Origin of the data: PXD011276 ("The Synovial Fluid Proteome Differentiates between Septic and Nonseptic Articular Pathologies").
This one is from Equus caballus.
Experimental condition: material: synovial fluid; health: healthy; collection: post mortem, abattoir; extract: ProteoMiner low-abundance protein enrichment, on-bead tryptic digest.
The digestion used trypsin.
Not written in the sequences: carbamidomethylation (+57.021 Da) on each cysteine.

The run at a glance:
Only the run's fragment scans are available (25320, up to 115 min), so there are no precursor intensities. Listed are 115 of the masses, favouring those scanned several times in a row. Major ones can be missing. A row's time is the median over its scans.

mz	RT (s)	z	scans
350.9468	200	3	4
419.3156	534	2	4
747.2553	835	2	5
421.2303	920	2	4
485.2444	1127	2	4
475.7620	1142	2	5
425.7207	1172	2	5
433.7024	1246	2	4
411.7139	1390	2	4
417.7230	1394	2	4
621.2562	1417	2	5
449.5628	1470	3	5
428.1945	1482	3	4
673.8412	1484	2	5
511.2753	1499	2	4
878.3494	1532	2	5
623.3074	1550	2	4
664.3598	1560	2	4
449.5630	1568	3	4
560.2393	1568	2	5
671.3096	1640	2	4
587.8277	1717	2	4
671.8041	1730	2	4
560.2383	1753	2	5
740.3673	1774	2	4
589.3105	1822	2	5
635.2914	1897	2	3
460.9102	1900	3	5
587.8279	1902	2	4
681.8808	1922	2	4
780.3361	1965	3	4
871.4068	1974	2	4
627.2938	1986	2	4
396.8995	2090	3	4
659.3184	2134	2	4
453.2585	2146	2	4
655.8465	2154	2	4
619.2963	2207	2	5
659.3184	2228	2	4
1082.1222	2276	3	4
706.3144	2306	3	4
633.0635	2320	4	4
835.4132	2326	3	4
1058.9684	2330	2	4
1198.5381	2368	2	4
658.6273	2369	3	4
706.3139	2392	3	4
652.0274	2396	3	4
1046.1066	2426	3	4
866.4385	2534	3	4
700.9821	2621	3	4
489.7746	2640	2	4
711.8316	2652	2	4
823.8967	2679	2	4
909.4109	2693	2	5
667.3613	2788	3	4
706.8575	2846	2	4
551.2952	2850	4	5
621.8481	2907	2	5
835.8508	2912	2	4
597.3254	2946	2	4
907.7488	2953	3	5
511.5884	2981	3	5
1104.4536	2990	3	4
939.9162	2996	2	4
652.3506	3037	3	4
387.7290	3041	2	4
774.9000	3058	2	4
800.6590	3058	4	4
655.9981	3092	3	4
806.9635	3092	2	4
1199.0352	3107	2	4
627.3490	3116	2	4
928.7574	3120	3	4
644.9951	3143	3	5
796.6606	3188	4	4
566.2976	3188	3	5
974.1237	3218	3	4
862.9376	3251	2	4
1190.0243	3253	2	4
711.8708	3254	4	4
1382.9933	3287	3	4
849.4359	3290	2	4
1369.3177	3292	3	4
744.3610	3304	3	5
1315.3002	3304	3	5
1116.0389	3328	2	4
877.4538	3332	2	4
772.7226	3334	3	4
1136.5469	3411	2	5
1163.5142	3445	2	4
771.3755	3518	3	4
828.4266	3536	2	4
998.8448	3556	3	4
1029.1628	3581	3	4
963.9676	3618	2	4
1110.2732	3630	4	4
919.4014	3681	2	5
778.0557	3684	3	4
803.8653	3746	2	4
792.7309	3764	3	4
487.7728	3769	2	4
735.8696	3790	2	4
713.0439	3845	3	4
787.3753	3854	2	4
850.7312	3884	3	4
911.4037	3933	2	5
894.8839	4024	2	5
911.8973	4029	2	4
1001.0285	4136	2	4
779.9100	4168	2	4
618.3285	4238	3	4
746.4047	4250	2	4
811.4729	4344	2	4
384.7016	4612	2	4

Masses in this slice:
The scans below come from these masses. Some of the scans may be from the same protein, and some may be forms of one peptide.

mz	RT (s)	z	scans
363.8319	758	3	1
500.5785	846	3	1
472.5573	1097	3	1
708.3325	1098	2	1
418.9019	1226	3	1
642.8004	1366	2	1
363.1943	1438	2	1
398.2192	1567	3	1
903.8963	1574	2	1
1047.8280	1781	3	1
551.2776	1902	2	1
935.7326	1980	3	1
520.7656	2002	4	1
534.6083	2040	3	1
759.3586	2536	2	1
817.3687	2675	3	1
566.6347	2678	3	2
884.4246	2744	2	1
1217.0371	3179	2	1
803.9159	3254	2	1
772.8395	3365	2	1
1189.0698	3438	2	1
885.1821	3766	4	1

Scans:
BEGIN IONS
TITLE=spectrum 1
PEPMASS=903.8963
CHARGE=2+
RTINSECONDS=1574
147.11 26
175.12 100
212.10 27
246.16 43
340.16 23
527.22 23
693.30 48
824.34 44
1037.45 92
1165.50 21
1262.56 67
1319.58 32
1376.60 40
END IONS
Proposed peptide: TSGGGAGGPGAGGVMGCTEAR [90%]
Protein: Growth arrest specific 1 (GAS1, A0A9L0R3U8)
Matched peaks:
175.12	y1
212.10	internal GGP
246.16	y2
340.16	internal PGAGG
527.22	b8-18
693.30	y6
824.34	y7
1037.45	y10
1165.50	y12
1262.56	y13
1319.58	y14
1376.60	y15

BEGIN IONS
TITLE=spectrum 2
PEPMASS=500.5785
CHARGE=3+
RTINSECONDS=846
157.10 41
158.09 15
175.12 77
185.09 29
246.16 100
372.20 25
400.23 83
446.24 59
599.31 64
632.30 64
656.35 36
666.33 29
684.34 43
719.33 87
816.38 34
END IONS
Proposed peptide: AGSRPQSPSGEAEAR [99%]
Protein: BTB domain-containing protein (LOC111771768, A0A3Q2KYR8)
Matched peaks:
157.10	internal SP-28
158.09	y1-17
175.12	y1
185.09	internal SP
246.16	y2
372.20	b4
446.24	y4
632.30	y6
656.35	a7
666.33	b7-18
684.34	b7
719.33	y7
816.38	y8

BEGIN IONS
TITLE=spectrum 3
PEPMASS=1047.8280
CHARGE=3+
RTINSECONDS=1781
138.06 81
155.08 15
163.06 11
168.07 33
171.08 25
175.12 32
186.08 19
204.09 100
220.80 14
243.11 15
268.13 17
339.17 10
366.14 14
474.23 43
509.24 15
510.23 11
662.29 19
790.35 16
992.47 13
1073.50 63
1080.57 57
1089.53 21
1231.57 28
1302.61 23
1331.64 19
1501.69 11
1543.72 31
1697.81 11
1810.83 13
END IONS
Proposed peptide: GGAGPP[Oxidation]GPEGGKGPAGAP[Oxidation]GPP[Oxidation]GAAGTP[Oxidation]GLQGMP[Oxidation]GER [35%]; or other [65%]
Protein: Collagen type III alpha 1 chain (COL3A1, A0A9L0T3T3), if the peptide is right
Matched peaks:
155.08	internal GP
171.08	internal P[Oxidation]G
175.12	y1
243.11	b4
268.13	internal GPP[Oxidation]
339.17	internal AGPP[Oxidation]
474.23	y4
509.24	b13-18^2
510.23	b7
662.29	y6
790.35	y7
1073.50	y10
1231.57	y12
1302.61	y13
1331.64	b17
1501.69	b19
1543.72	y16
1697.81	y18
1810.83	y19

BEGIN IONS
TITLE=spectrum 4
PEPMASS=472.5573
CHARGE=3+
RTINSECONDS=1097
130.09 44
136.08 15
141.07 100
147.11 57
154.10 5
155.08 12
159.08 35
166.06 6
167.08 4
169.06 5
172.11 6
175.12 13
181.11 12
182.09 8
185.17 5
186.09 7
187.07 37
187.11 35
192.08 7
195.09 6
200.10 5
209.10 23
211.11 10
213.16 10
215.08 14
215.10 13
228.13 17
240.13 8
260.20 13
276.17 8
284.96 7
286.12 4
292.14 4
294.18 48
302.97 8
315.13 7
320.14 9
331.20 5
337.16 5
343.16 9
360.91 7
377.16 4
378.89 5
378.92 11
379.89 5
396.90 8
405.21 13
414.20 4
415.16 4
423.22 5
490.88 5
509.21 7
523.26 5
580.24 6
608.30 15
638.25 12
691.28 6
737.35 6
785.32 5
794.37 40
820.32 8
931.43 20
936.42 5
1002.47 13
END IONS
Proposed peptide: ADVQAHGEGQEFK [99%]
Protein: Inter-alpha-trypsin inhibitor heavy chain H1 (ITIH1, A0A9L0S1S1)
Matched peaks:
130.09	y1-17
147.11	y1
159.08	a2
169.06	b2-18
187.07	b2
276.17	y2-18
294.18	y2
315.13	internal EGQ
337.16	internal QAH
343.16	internal DVQ
405.21	y3-18
414.20	b4
423.22	y3
608.30	y5
737.35	y6
794.37	y7
931.43	y8
1002.47	y9

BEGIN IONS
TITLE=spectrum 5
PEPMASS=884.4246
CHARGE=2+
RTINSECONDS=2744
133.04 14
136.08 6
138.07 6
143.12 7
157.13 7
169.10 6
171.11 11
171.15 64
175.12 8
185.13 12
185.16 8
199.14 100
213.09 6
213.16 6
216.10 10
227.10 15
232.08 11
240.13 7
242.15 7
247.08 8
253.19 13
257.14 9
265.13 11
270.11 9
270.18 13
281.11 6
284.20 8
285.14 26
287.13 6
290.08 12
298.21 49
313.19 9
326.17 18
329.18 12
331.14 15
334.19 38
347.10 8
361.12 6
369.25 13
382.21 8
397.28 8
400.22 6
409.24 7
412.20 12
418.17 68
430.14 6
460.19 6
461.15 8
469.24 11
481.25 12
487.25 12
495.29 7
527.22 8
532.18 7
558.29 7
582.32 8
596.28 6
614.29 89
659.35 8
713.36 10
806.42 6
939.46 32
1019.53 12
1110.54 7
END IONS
Proposed peptide: VVVACEGNPEVPVHFD [99%]
Protein: Ribonuclease 4 (RNASE4, W0UVF5)
Matched peaks:
133.04	immonium C(cam)
143.12	internal VA-28
171.11	internal VA
171.15	a2
199.14	b2
227.10	internal PE
232.08	internal AC
257.14	internal HF-28
270.18	internal VVA
281.11	y2
285.14	internal HF
290.08	internal CE
298.21	b3
326.17	internal PEV
331.14	internal VAC
334.19	internal PVH
347.10	internal CEG
361.12	internal ACE
369.25	b4
418.17	y3
460.19	internal VACE
461.15	internal CEGN
481.25	internal PVHF
596.28	y5-18
614.29	y5
659.35	internal PEVPVH
713.36	y6
939.46	y8

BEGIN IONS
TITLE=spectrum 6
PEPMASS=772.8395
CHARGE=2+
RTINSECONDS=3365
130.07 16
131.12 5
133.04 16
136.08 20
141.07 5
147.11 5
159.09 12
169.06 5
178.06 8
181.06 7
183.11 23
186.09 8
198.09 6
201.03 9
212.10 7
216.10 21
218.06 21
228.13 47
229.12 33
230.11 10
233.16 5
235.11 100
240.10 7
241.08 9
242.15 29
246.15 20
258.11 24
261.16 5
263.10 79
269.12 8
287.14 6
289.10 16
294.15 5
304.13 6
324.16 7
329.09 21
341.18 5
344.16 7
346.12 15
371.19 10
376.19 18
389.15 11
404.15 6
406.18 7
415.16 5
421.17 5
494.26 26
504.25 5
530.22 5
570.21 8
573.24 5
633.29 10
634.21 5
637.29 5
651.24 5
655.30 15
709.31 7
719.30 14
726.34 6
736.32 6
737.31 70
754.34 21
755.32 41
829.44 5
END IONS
Proposed peptide: DFLQEYGTQGCQV [99%]
Protein: C4a anaphylatoxin (LOC100059239, A0A9L0R7H5)
Matched peaks:
133.04	immonium C(cam)
136.08	immonium Y
228.13	y2-18
229.12	y2-17
235.11	a2
246.15	y2
263.10	b2
269.12	internal GTQ-18
287.14	internal GTQ
344.16	internal GTQG
346.12	internal QGC
371.19	internal LQE
376.19	b3
389.15	y3-17
406.18	y3
421.17	internal QEY
504.25	b4
633.29	b5

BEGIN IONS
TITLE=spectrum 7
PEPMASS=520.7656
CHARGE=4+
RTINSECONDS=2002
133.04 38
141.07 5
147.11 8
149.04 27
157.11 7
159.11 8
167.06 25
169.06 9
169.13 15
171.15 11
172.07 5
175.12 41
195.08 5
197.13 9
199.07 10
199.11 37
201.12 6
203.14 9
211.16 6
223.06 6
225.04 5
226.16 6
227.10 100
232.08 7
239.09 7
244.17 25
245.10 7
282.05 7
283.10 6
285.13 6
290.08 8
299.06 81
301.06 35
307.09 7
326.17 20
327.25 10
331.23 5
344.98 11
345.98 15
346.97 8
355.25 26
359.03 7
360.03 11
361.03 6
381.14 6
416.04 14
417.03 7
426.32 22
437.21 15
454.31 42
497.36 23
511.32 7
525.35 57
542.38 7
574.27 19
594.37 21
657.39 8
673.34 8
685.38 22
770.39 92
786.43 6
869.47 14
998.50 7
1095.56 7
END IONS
Proposed peptide: RVVVACEGNPEVPVHFDR [99%]
Protein: Ribonuclease 4 (RNASE4, W0UVF5)
Matched peaks:
133.04	immonium C(cam)
157.11	y1-18
175.12	y1
326.17	internal PEV
327.25	a3
355.25	b3
426.32	a4
437.21	y3
454.31	b4
497.36	a5
525.35	b5
574.27	y4
657.39	a6
673.34	y5
685.38	b6
770.39	y6
869.47	y7
998.50	y8
1095.56	y9

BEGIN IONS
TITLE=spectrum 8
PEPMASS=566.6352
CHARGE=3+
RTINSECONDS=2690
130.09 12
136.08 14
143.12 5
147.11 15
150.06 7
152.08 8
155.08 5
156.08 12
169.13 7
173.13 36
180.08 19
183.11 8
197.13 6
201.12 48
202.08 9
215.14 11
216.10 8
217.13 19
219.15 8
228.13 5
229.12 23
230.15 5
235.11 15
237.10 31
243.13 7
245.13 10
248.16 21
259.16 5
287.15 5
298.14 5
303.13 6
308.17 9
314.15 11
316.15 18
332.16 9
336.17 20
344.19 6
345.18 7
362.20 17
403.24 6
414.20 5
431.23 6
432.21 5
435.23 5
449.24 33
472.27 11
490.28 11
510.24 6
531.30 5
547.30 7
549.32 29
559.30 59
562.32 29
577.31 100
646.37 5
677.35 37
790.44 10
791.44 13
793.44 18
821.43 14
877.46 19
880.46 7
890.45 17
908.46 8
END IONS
Proposed peptide: RFVSSPFSLDLSNTK [99%]
Protein: C4a anaphylatoxin (LOC100059239, A0A9L0R7H5)
Matched peaks:
130.09	y1-17
147.11	y1
173.13	internal SL-28
183.11	internal SL-18
201.12	internal SL
202.08	internal SN
216.10	internal NT
217.13	internal PF-28
229.12	internal LD
230.15	y2-18
235.11	internal FS
245.13	internal PF
248.16	y2
287.15	b2-17
298.14	internal SLD-18
303.13	internal SNT
314.15	internal SPF-18
316.15	internal SLD
332.16	internal SPF
344.19	y3-18
345.18	y3-17
362.20	y3
403.24	b3
431.23	y4-18
432.21	y4-17
449.24	y4
472.27	b4-18
490.28	b4
549.32	a5
559.30	b5-18
562.32	y5
577.31	b5
677.35	y6
790.44	y7
793.44	a7
821.43	b7
877.46	y8
880.46	a8
890.45	b8-18
908.46	b8

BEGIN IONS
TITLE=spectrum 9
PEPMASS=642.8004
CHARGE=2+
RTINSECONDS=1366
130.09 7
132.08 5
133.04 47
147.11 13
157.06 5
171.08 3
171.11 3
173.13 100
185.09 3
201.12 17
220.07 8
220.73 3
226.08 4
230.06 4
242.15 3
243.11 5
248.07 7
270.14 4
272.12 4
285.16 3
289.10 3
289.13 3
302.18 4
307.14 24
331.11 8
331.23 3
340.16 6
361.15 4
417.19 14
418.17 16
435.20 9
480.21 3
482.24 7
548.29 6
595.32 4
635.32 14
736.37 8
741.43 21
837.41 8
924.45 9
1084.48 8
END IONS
Proposed peptide: SICSTTSIQCK [99%]
Protein: Ribonuclease 4 (RNASE4, W0UVF5)
Matched peaks:
130.09	y1-17
133.04	immonium C(cam)
147.11	y1
173.13	a2
201.12	b2
220.07	internal CS-28
230.06	internal CS-18
242.15	internal IQ
248.07	internal CS
289.10	internal QC
289.13	y2-18
307.14	y2
361.15	b3
417.19	y3-18
418.17	y3-17
435.20	y3
548.29	y4
635.32	y5
736.37	y6
837.41	y7
924.45	y8
1084.48	y9

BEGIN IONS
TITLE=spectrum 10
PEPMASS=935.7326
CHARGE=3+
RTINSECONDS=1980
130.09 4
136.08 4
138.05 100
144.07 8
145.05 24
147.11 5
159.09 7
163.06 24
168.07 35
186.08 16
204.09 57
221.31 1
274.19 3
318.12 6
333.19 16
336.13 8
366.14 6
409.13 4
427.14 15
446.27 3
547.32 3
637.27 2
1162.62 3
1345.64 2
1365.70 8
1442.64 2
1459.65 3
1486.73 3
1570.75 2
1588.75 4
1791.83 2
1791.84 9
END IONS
Proposed peptide: ECHPIQN[Glycan:HexNAc2Hex5]YTIWK [90%]
Protein: Cathepsin Z (CTSZ, A0A3Q2GZB6)
Matched peaks:
130.09	y1-17
136.08	immonium Y
138.05	oxonium HexNAc fragment
144.07	oxonium HexNAc fragment
147.11	y1
159.09	immonium W
168.07	oxonium HexNAc-2H2O
186.08	oxonium HexNAc-H2O
204.09	oxonium HexNAc
333.19	y2
366.14	oxonium HexHexNAc
409.13	b3-18
427.14	b3
446.27	y3
547.32	y4
637.27	b5
1162.62	y9
1442.64	b11
1588.75	Y0
1791.84	Y1

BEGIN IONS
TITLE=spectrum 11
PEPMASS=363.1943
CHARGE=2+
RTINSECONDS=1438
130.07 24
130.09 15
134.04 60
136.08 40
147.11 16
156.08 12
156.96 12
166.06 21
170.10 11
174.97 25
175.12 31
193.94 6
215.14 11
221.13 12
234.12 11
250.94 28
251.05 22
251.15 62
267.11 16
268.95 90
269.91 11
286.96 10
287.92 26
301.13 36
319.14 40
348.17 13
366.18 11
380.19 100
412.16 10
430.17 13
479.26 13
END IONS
Proposed peptide: none found

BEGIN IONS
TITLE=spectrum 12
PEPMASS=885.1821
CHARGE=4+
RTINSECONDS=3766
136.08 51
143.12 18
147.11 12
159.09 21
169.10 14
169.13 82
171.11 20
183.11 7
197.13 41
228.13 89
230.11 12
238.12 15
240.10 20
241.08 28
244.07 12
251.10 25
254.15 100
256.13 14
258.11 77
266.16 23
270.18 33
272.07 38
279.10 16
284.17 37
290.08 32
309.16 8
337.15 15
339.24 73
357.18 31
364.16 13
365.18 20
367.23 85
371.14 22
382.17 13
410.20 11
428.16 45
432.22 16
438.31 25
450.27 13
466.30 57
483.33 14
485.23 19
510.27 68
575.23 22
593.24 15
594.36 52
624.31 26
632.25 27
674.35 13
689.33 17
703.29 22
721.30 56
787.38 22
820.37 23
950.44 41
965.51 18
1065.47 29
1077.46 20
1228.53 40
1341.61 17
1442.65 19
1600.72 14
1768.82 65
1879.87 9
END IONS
Proposed peptide: ECVGFGAVQEVPVGLVQPASATLYDYYNPEHK [99%]
Protein: C4a anaphylatoxin (LOC100059239, A0A9L0R7H5)
Matched peaks:
136.08	immonium Y
147.11	y1
228.13	internal GAV
230.11	internal ASA
238.12	internal PAS-18
254.15	internal PVG
256.13	internal PAS
266.16	y2-18
270.18	internal VGL
272.07	b2-18
284.17	y2
290.08	b2
357.18	internal VQE
364.16	internal PEH
367.23	internal PVGL
371.14	b3-18
428.16	b4-18
466.30	internal PVGLV
510.27	y4
575.23	b5-18
593.24	b5
594.36	internal PVGLVQ
624.31	y5
632.25	b6-18
703.29	b7-18
721.30	b7
787.38	y6
820.37	b8
950.44	y7
1065.47	y8
1077.46	b10
1228.53	y9
1341.61	y10
1442.65	y11
1600.72	y13
1768.82	y15

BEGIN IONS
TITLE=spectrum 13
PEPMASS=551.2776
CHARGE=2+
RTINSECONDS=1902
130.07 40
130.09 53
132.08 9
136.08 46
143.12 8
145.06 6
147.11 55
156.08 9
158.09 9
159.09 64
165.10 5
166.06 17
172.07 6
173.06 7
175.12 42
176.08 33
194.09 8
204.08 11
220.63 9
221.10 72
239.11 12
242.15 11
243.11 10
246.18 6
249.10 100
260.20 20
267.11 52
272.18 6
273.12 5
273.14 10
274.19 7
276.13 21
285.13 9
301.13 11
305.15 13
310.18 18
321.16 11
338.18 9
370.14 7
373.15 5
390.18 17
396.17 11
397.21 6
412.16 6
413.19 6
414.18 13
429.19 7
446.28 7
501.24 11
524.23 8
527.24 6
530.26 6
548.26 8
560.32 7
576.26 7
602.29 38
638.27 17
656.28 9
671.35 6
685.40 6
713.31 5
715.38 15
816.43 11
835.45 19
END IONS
Proposed peptide: EHFQNWLK [99%]
Protein: Transgelin (TAGLN2, F6QXN5)
Matched peaks:
130.09	y1-17
147.11	y1
159.09	immonium W
239.11	a2
243.11	internal QN
249.10	b2-18
260.20	y2
267.11	b2
273.14	internal NW-28
276.13	internal FQ
285.13	internal HF
301.13	internal NW
390.18	internal FQN
396.17	b3-18
413.19	internal HFQ
414.18	b3
429.19	internal QNW
446.28	y3
524.23	b4-18
527.24	internal HFQN
560.32	y4
576.26	internal FQNW
638.27	b5-18
656.28	b5
671.35	y5-17
835.45	y6
Probable co-eluting peptide: DGNTLTYYR [z=2] - b2 173.06, y1 175.12, y2 338.18, y3 501.24, y4 602.29, y5 715.38, y6 816.43

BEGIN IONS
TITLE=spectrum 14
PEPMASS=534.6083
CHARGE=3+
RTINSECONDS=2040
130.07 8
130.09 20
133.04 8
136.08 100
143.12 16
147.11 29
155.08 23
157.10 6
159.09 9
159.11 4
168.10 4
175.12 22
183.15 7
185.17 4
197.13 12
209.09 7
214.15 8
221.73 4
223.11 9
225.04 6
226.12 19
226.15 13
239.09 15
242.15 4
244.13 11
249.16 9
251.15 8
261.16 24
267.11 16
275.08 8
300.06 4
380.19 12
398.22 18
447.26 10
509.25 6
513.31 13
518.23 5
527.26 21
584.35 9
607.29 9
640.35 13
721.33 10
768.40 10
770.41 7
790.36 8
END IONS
Proposed peptide: FLHEIQLNCSVNK [99%]
Protein: Rho GTPase activating protein 25 (ARHGAP25, A0A3Q2HWA8)
Matched peaks:
130.09	y1-17
133.04	immonium C(cam)
147.11	y1
244.13	y2-17
261.16	b2
380.19	internal LHE
398.22	b3
447.26	y4
509.25	b4-18
527.26	b4
607.29	y5
640.35	b5
721.33	y6
768.40	b6

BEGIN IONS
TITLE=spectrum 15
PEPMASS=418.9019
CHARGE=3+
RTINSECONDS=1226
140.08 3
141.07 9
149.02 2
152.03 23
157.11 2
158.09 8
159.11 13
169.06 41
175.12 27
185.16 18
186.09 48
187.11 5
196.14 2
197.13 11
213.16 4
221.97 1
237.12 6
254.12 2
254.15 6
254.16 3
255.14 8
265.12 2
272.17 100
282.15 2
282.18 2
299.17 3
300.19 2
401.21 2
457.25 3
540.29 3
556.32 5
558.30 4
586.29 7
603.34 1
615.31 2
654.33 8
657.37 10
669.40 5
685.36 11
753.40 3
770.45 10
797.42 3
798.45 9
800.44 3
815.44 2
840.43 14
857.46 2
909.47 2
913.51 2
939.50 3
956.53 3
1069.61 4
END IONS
Proposed peptide: GQIVSVNREPR [99%]
Protein: C4a anaphylatoxin (LOC100059239, A0A9L0R7H5)
Matched peaks:
157.11	y1-18
158.09	a2
159.11	internal VS-28
169.06	b2-17
175.12	y1
185.16	internal IV-28
186.09	b2
187.11	internal VS
213.16	internal IV
254.16	y2-18
255.14	y2-17
272.17	y2
282.15	b3-17
282.18	internal IVS-18
299.17	b3
300.19	internal IVS
401.21	y3
457.25	internal SVNR
540.29	y4-17
654.33	y5-17
753.40	y6-17
840.43	y7-17
857.46	y7
939.50	y8-17
956.53	y8
1069.61	y9

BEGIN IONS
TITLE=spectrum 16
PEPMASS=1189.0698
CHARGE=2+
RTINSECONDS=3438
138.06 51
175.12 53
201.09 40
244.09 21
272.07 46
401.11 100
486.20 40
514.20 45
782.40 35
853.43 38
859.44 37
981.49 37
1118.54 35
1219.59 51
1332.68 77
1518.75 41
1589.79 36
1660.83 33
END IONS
Proposed peptide: AEMADQAAAWLTHQAGFQGAFR [90%]
Protein: C4a anaphylatoxin (LOC100059239, A0A9L0R7H5)
Matched peaks:
175.12	y1
201.09	b2
244.09	internal DQ
782.40	y7
853.43	y8
981.49	y9
1118.54	y10
1219.59	y11
1332.68	y12
1518.75	y13
1589.79	y14
1660.83	y15

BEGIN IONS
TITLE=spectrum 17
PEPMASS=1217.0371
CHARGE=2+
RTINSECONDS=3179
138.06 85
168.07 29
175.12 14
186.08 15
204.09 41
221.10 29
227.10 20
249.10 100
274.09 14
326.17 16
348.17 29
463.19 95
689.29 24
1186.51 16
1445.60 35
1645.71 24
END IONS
Proposed peptide: [Gln->pyro-Glu]-QHVDPEVTVGSDAYCNLMMQR [90%]
Protein: Ribonuclease 4 (RNASE4, W0UVF5)
Matched peaks:
175.12	y1
221.10	a2
227.10	internal PE
249.10	b2
326.17	internal PEV
348.17	b3
463.19	b4
689.29	b6
1186.51	y9
1445.60	y12
1645.71	y14

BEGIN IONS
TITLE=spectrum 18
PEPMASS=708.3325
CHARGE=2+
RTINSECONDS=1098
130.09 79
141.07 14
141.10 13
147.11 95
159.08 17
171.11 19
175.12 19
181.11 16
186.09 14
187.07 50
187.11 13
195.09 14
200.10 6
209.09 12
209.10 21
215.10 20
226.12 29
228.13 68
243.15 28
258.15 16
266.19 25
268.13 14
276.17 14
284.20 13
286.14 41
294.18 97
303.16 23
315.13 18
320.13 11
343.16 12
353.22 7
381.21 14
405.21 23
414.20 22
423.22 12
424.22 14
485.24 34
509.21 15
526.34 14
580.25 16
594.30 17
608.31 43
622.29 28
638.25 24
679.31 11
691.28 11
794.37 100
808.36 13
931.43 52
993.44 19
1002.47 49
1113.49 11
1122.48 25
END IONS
Same neutral mass as scan 4, in a different charge state and at about the same time. Shared peaks include that scan's b4, y1, y2, y3, y5, y7, y8 and y9.
Proposed peptide: ADVQAHGEGQEFK [99%]
Protein: Inter-alpha-trypsin inhibitor heavy chain H1 (ITIH1, A0A9L0S1S1)
Matched peaks:
130.09	y1-17
147.11	y1
159.08	a2
181.11	internal AH-28
186.09	internal GQ
187.07	b2
187.11	internal DV-28
195.09	internal HG
200.10	internal QA
209.10	internal AH
215.10	internal DV
228.13	internal VQ
258.15	a3
268.13	b3-18
276.17	y2-18
286.14	b3
294.18	y2
315.13	internal EGQ
343.16	internal DVQ
405.21	y3-18
414.20	b4
423.22	y3
485.24	b5
594.30	a6
608.31	y5
622.29	b6
679.31	b7
794.37	y7
808.36	b8
931.43	y8
993.44	b10
1002.47	y9
1113.49	y10-17
1122.48	b11

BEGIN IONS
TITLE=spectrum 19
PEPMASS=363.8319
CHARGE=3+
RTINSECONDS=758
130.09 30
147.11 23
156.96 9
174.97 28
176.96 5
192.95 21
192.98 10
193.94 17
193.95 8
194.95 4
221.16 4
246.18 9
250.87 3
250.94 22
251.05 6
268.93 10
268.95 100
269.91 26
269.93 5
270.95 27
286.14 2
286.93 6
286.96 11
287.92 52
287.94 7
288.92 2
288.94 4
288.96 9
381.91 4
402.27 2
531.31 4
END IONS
Proposed peptide: M[Oxidation]NCHEGVVK [90%]
Protein: Ribonuclease 4 (RNASE4, W0UVF5)
Matched peaks:
130.09	y1-17
147.11	y1
246.18	y2
402.27	y4
531.31	y5

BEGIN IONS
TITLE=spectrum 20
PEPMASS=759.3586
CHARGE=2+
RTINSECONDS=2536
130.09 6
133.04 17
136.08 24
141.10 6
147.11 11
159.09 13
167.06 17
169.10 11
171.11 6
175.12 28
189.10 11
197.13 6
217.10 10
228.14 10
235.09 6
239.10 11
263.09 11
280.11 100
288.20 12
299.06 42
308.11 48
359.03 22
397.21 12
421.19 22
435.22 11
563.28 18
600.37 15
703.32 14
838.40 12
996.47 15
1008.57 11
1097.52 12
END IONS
Proposed peptide: CFLTSAFQGANSSK [99%]
Protein: Rho GTPase activating protein 25 (ARHGAP25, A0A3Q2HWA8)
Matched peaks:
130.09	y1-17
133.04	a1
147.11	y1
280.11	a2
308.11	b2
421.19	b3
435.22	y4
563.28	y6
838.40	y8
996.47	y10
1097.52	y11

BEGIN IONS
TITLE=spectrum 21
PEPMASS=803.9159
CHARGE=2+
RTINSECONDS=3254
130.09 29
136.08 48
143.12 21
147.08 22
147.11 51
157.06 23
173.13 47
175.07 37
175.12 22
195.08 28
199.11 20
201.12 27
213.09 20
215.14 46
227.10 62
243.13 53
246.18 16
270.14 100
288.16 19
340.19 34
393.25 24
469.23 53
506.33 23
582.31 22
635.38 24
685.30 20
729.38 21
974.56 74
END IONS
Proposed peptide: SSIETDPEIELFVK [99%]
Protein: Chloride intracellular channel protein 2 (CLIC2, F6UF33)
Matched peaks:
130.09	y1-17
147.08	a2
147.11	y1
157.06	b2-18
173.13	internal SI-28
175.07	b2
199.11	internal PE-28
201.12	internal SI
213.09	internal DP
215.14	internal IE-28
227.10	internal PE
243.13	internal IE
246.18	y2
270.14	b3-18
288.16	b3
340.19	internal PEI
393.25	y3
469.23	internal PEIE
506.33	y4
582.31	internal PEIEL
635.38	y5
729.38	internal PEIELF
974.56	y8

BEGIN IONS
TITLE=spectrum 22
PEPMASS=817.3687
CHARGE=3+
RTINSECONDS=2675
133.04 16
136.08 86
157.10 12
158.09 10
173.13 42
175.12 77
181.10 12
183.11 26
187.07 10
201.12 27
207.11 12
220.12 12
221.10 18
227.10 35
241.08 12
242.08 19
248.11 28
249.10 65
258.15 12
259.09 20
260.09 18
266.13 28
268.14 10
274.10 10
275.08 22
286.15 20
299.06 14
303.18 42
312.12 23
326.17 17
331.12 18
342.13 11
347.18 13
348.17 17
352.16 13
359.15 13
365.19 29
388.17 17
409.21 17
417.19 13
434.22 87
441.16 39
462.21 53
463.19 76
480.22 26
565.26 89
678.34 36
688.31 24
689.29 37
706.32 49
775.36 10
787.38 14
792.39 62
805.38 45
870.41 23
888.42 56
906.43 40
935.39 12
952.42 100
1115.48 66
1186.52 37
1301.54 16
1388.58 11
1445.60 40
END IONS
Against scan 17, the neutral mass is about 17.02 Da heavier. Recurring here: that scan's y1, y9 and y12. Shifted by that mass: scan 17's b2 to 266.13, b3 to 365.19, b4 to 480.22, b6 to 706.32.
Proposed peptide: QHVDPEVTVGSDAYCNLMMQR [99%]
Protein: Ribonuclease 4 (RNASE4, W0UVF5)
Matched peaks:
133.04	immonium C(cam)
136.08	immonium Y
157.10	internal VG
158.09	y1-17
173.13	internal VT-28
175.12	y1
183.11	internal VT-18
187.07	internal DA
201.12	internal VT
227.10	internal PE
242.08	internal GSD-18
248.11	b2-18
249.10	b2-17
258.15	internal TVG
260.09	internal GSD
266.13	b2
274.10	internal SDA
275.08	internal CN
286.15	y2-17
303.18	y2
326.17	internal PEV
331.12	internal GSDA
342.13	internal DPE
347.18	b3-18
348.17	b3-17
352.16	internal HVD
359.15	internal VGSD
365.19	b3
388.17	internal CNL
417.19	y3-17
434.22	y3
462.21	b4-18
463.19	b4-17
480.22	b4
565.26	y4
678.34	y5
688.31	b6-18
689.29	b6-17
706.32	b6
775.36	y6-17
787.38	b7-18
792.39	y6
805.38	b7
888.42	b8-18
906.43	b8
935.39	y7-17
952.42	y7
1115.48	y8
1186.52	y9
1301.54	y10
1388.58	y11
1445.60	y12

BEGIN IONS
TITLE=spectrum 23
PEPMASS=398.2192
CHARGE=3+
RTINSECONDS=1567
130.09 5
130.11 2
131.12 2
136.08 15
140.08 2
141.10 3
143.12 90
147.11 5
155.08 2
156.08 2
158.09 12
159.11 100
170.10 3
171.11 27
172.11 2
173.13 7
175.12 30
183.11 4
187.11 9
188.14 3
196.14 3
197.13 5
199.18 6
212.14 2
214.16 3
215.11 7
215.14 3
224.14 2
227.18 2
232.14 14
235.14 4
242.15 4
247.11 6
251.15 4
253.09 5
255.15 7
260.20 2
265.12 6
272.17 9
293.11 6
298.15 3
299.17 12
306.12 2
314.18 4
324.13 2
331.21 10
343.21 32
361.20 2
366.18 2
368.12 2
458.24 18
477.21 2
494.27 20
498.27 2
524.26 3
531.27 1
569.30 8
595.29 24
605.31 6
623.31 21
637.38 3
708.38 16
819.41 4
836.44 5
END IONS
Proposed peptide: SVGLQLHDAPR [99%]
Protein: C4a anaphylatoxin (LOC100059239, A0A9L0R7H5)
Matched peaks:
143.12	internal GL-28
158.09	y1-17
159.11	a2
171.11	internal GL
172.11	y3^2
175.12	y1
187.11	b2
214.16	internal LQ-28
242.15	internal LQ
251.15	internal LH
253.09	internal HD
255.15	y2-17
272.17	y2
298.15	y5^2
299.17	internal GLQ
324.13	internal HDA
343.21	y3
366.18	internal LHD
458.24	y4
595.29	y5
708.38	y6
819.41	y7-17
836.44	y7

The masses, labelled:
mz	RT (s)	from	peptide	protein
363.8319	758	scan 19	M[Oxidation]NCHEGVVK	RNASE4
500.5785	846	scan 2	AGSRPQSPSGEAEAR	BTB domain-containing protein (A0A3Q2KYR8)
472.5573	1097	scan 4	ADVQAHGEGQEFK	ITIH1
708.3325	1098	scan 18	ADVQAHGEGQEFK	ITIH1
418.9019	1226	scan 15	GQIVSVNREPR	C4a anaphylatoxin (A0A9L0R7H5)
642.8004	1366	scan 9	SICSTTSIQCK	RNASE4
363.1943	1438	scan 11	no label	-
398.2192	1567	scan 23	SVGLQLHDAPR	C4a anaphylatoxin (A0A9L0R7H5)
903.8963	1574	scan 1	TSGGGAGGPGAGGVMGCTEAR	GAS1
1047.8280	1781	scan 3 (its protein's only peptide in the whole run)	GGAGPP[Oxidation]GPEGGKGPAGAP[Oxidation]GPP[Oxidation]GAAGTP[Oxidation]GLQGMP[Oxidation]GER (only a guess)	COL3A1, if the peptide is right (rests on one peptide)
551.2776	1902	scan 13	EHFQNWLK	TAGLN2
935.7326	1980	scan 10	ECHPIQN[Glycan:HexNAc2Hex5]YTIWK	CTSZ
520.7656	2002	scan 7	RVVVACEGNPEVPVHFDR	RNASE4
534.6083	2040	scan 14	FLHEIQLNCSVNK	ARHGAP25
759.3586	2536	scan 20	CFLTSAFQGANSSK	ARHGAP25
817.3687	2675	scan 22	QHVDPEVTVGSDAYCNLMMQR	RNASE4
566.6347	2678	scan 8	RFVSSPFSLDLSNTK	C4a anaphylatoxin (A0A9L0R7H5)
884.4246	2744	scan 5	VVVACEGNPEVPVHFD	RNASE4
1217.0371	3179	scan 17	[Gln->pyro-Glu]-QHVDPEVTVGSDAYCNLMMQR	RNASE4
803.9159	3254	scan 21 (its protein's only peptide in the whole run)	SSIETDPEIELFVK	CLIC2 (rests on one peptide)
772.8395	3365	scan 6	DFLQEYGTQGCQV	C4a anaphylatoxin (A0A9L0R7H5)
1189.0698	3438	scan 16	AEMADQAAAWLTHQAGFQGAFR	C4a anaphylatoxin (A0A9L0R7H5)
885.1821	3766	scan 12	ECVGFGAVQEVPVGLVQPASATLYDYYNPEHK	C4a anaphylatoxin (A0A9L0R7H5)

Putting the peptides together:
- Scans 5, 7, 9, 17, 19 and 22: 5 peptides of Ribonuclease 4 (RNASE4, W0UVF5). These scans cover residues 39-59, 83-93, 97-105 and 130-147 of its 147 residues.
- Scans 6, 8, 12, 15, 16 and 23: 6 peptides of C4a anaphylatoxin (LOC100059239, A0A9L0R7H5). These scans cover residues 38-48, 361-375, 513-523, 1279-1300, 1534-1565 and 1732-1744 of its 1744 residues.
- Scans 14 and 20: 2 peptides of Rho GTPase activating protein 25 (ARHGAP25, A0A3Q2HWA8). These scans cover residues 322-334 and 476-489 of its 673 residues.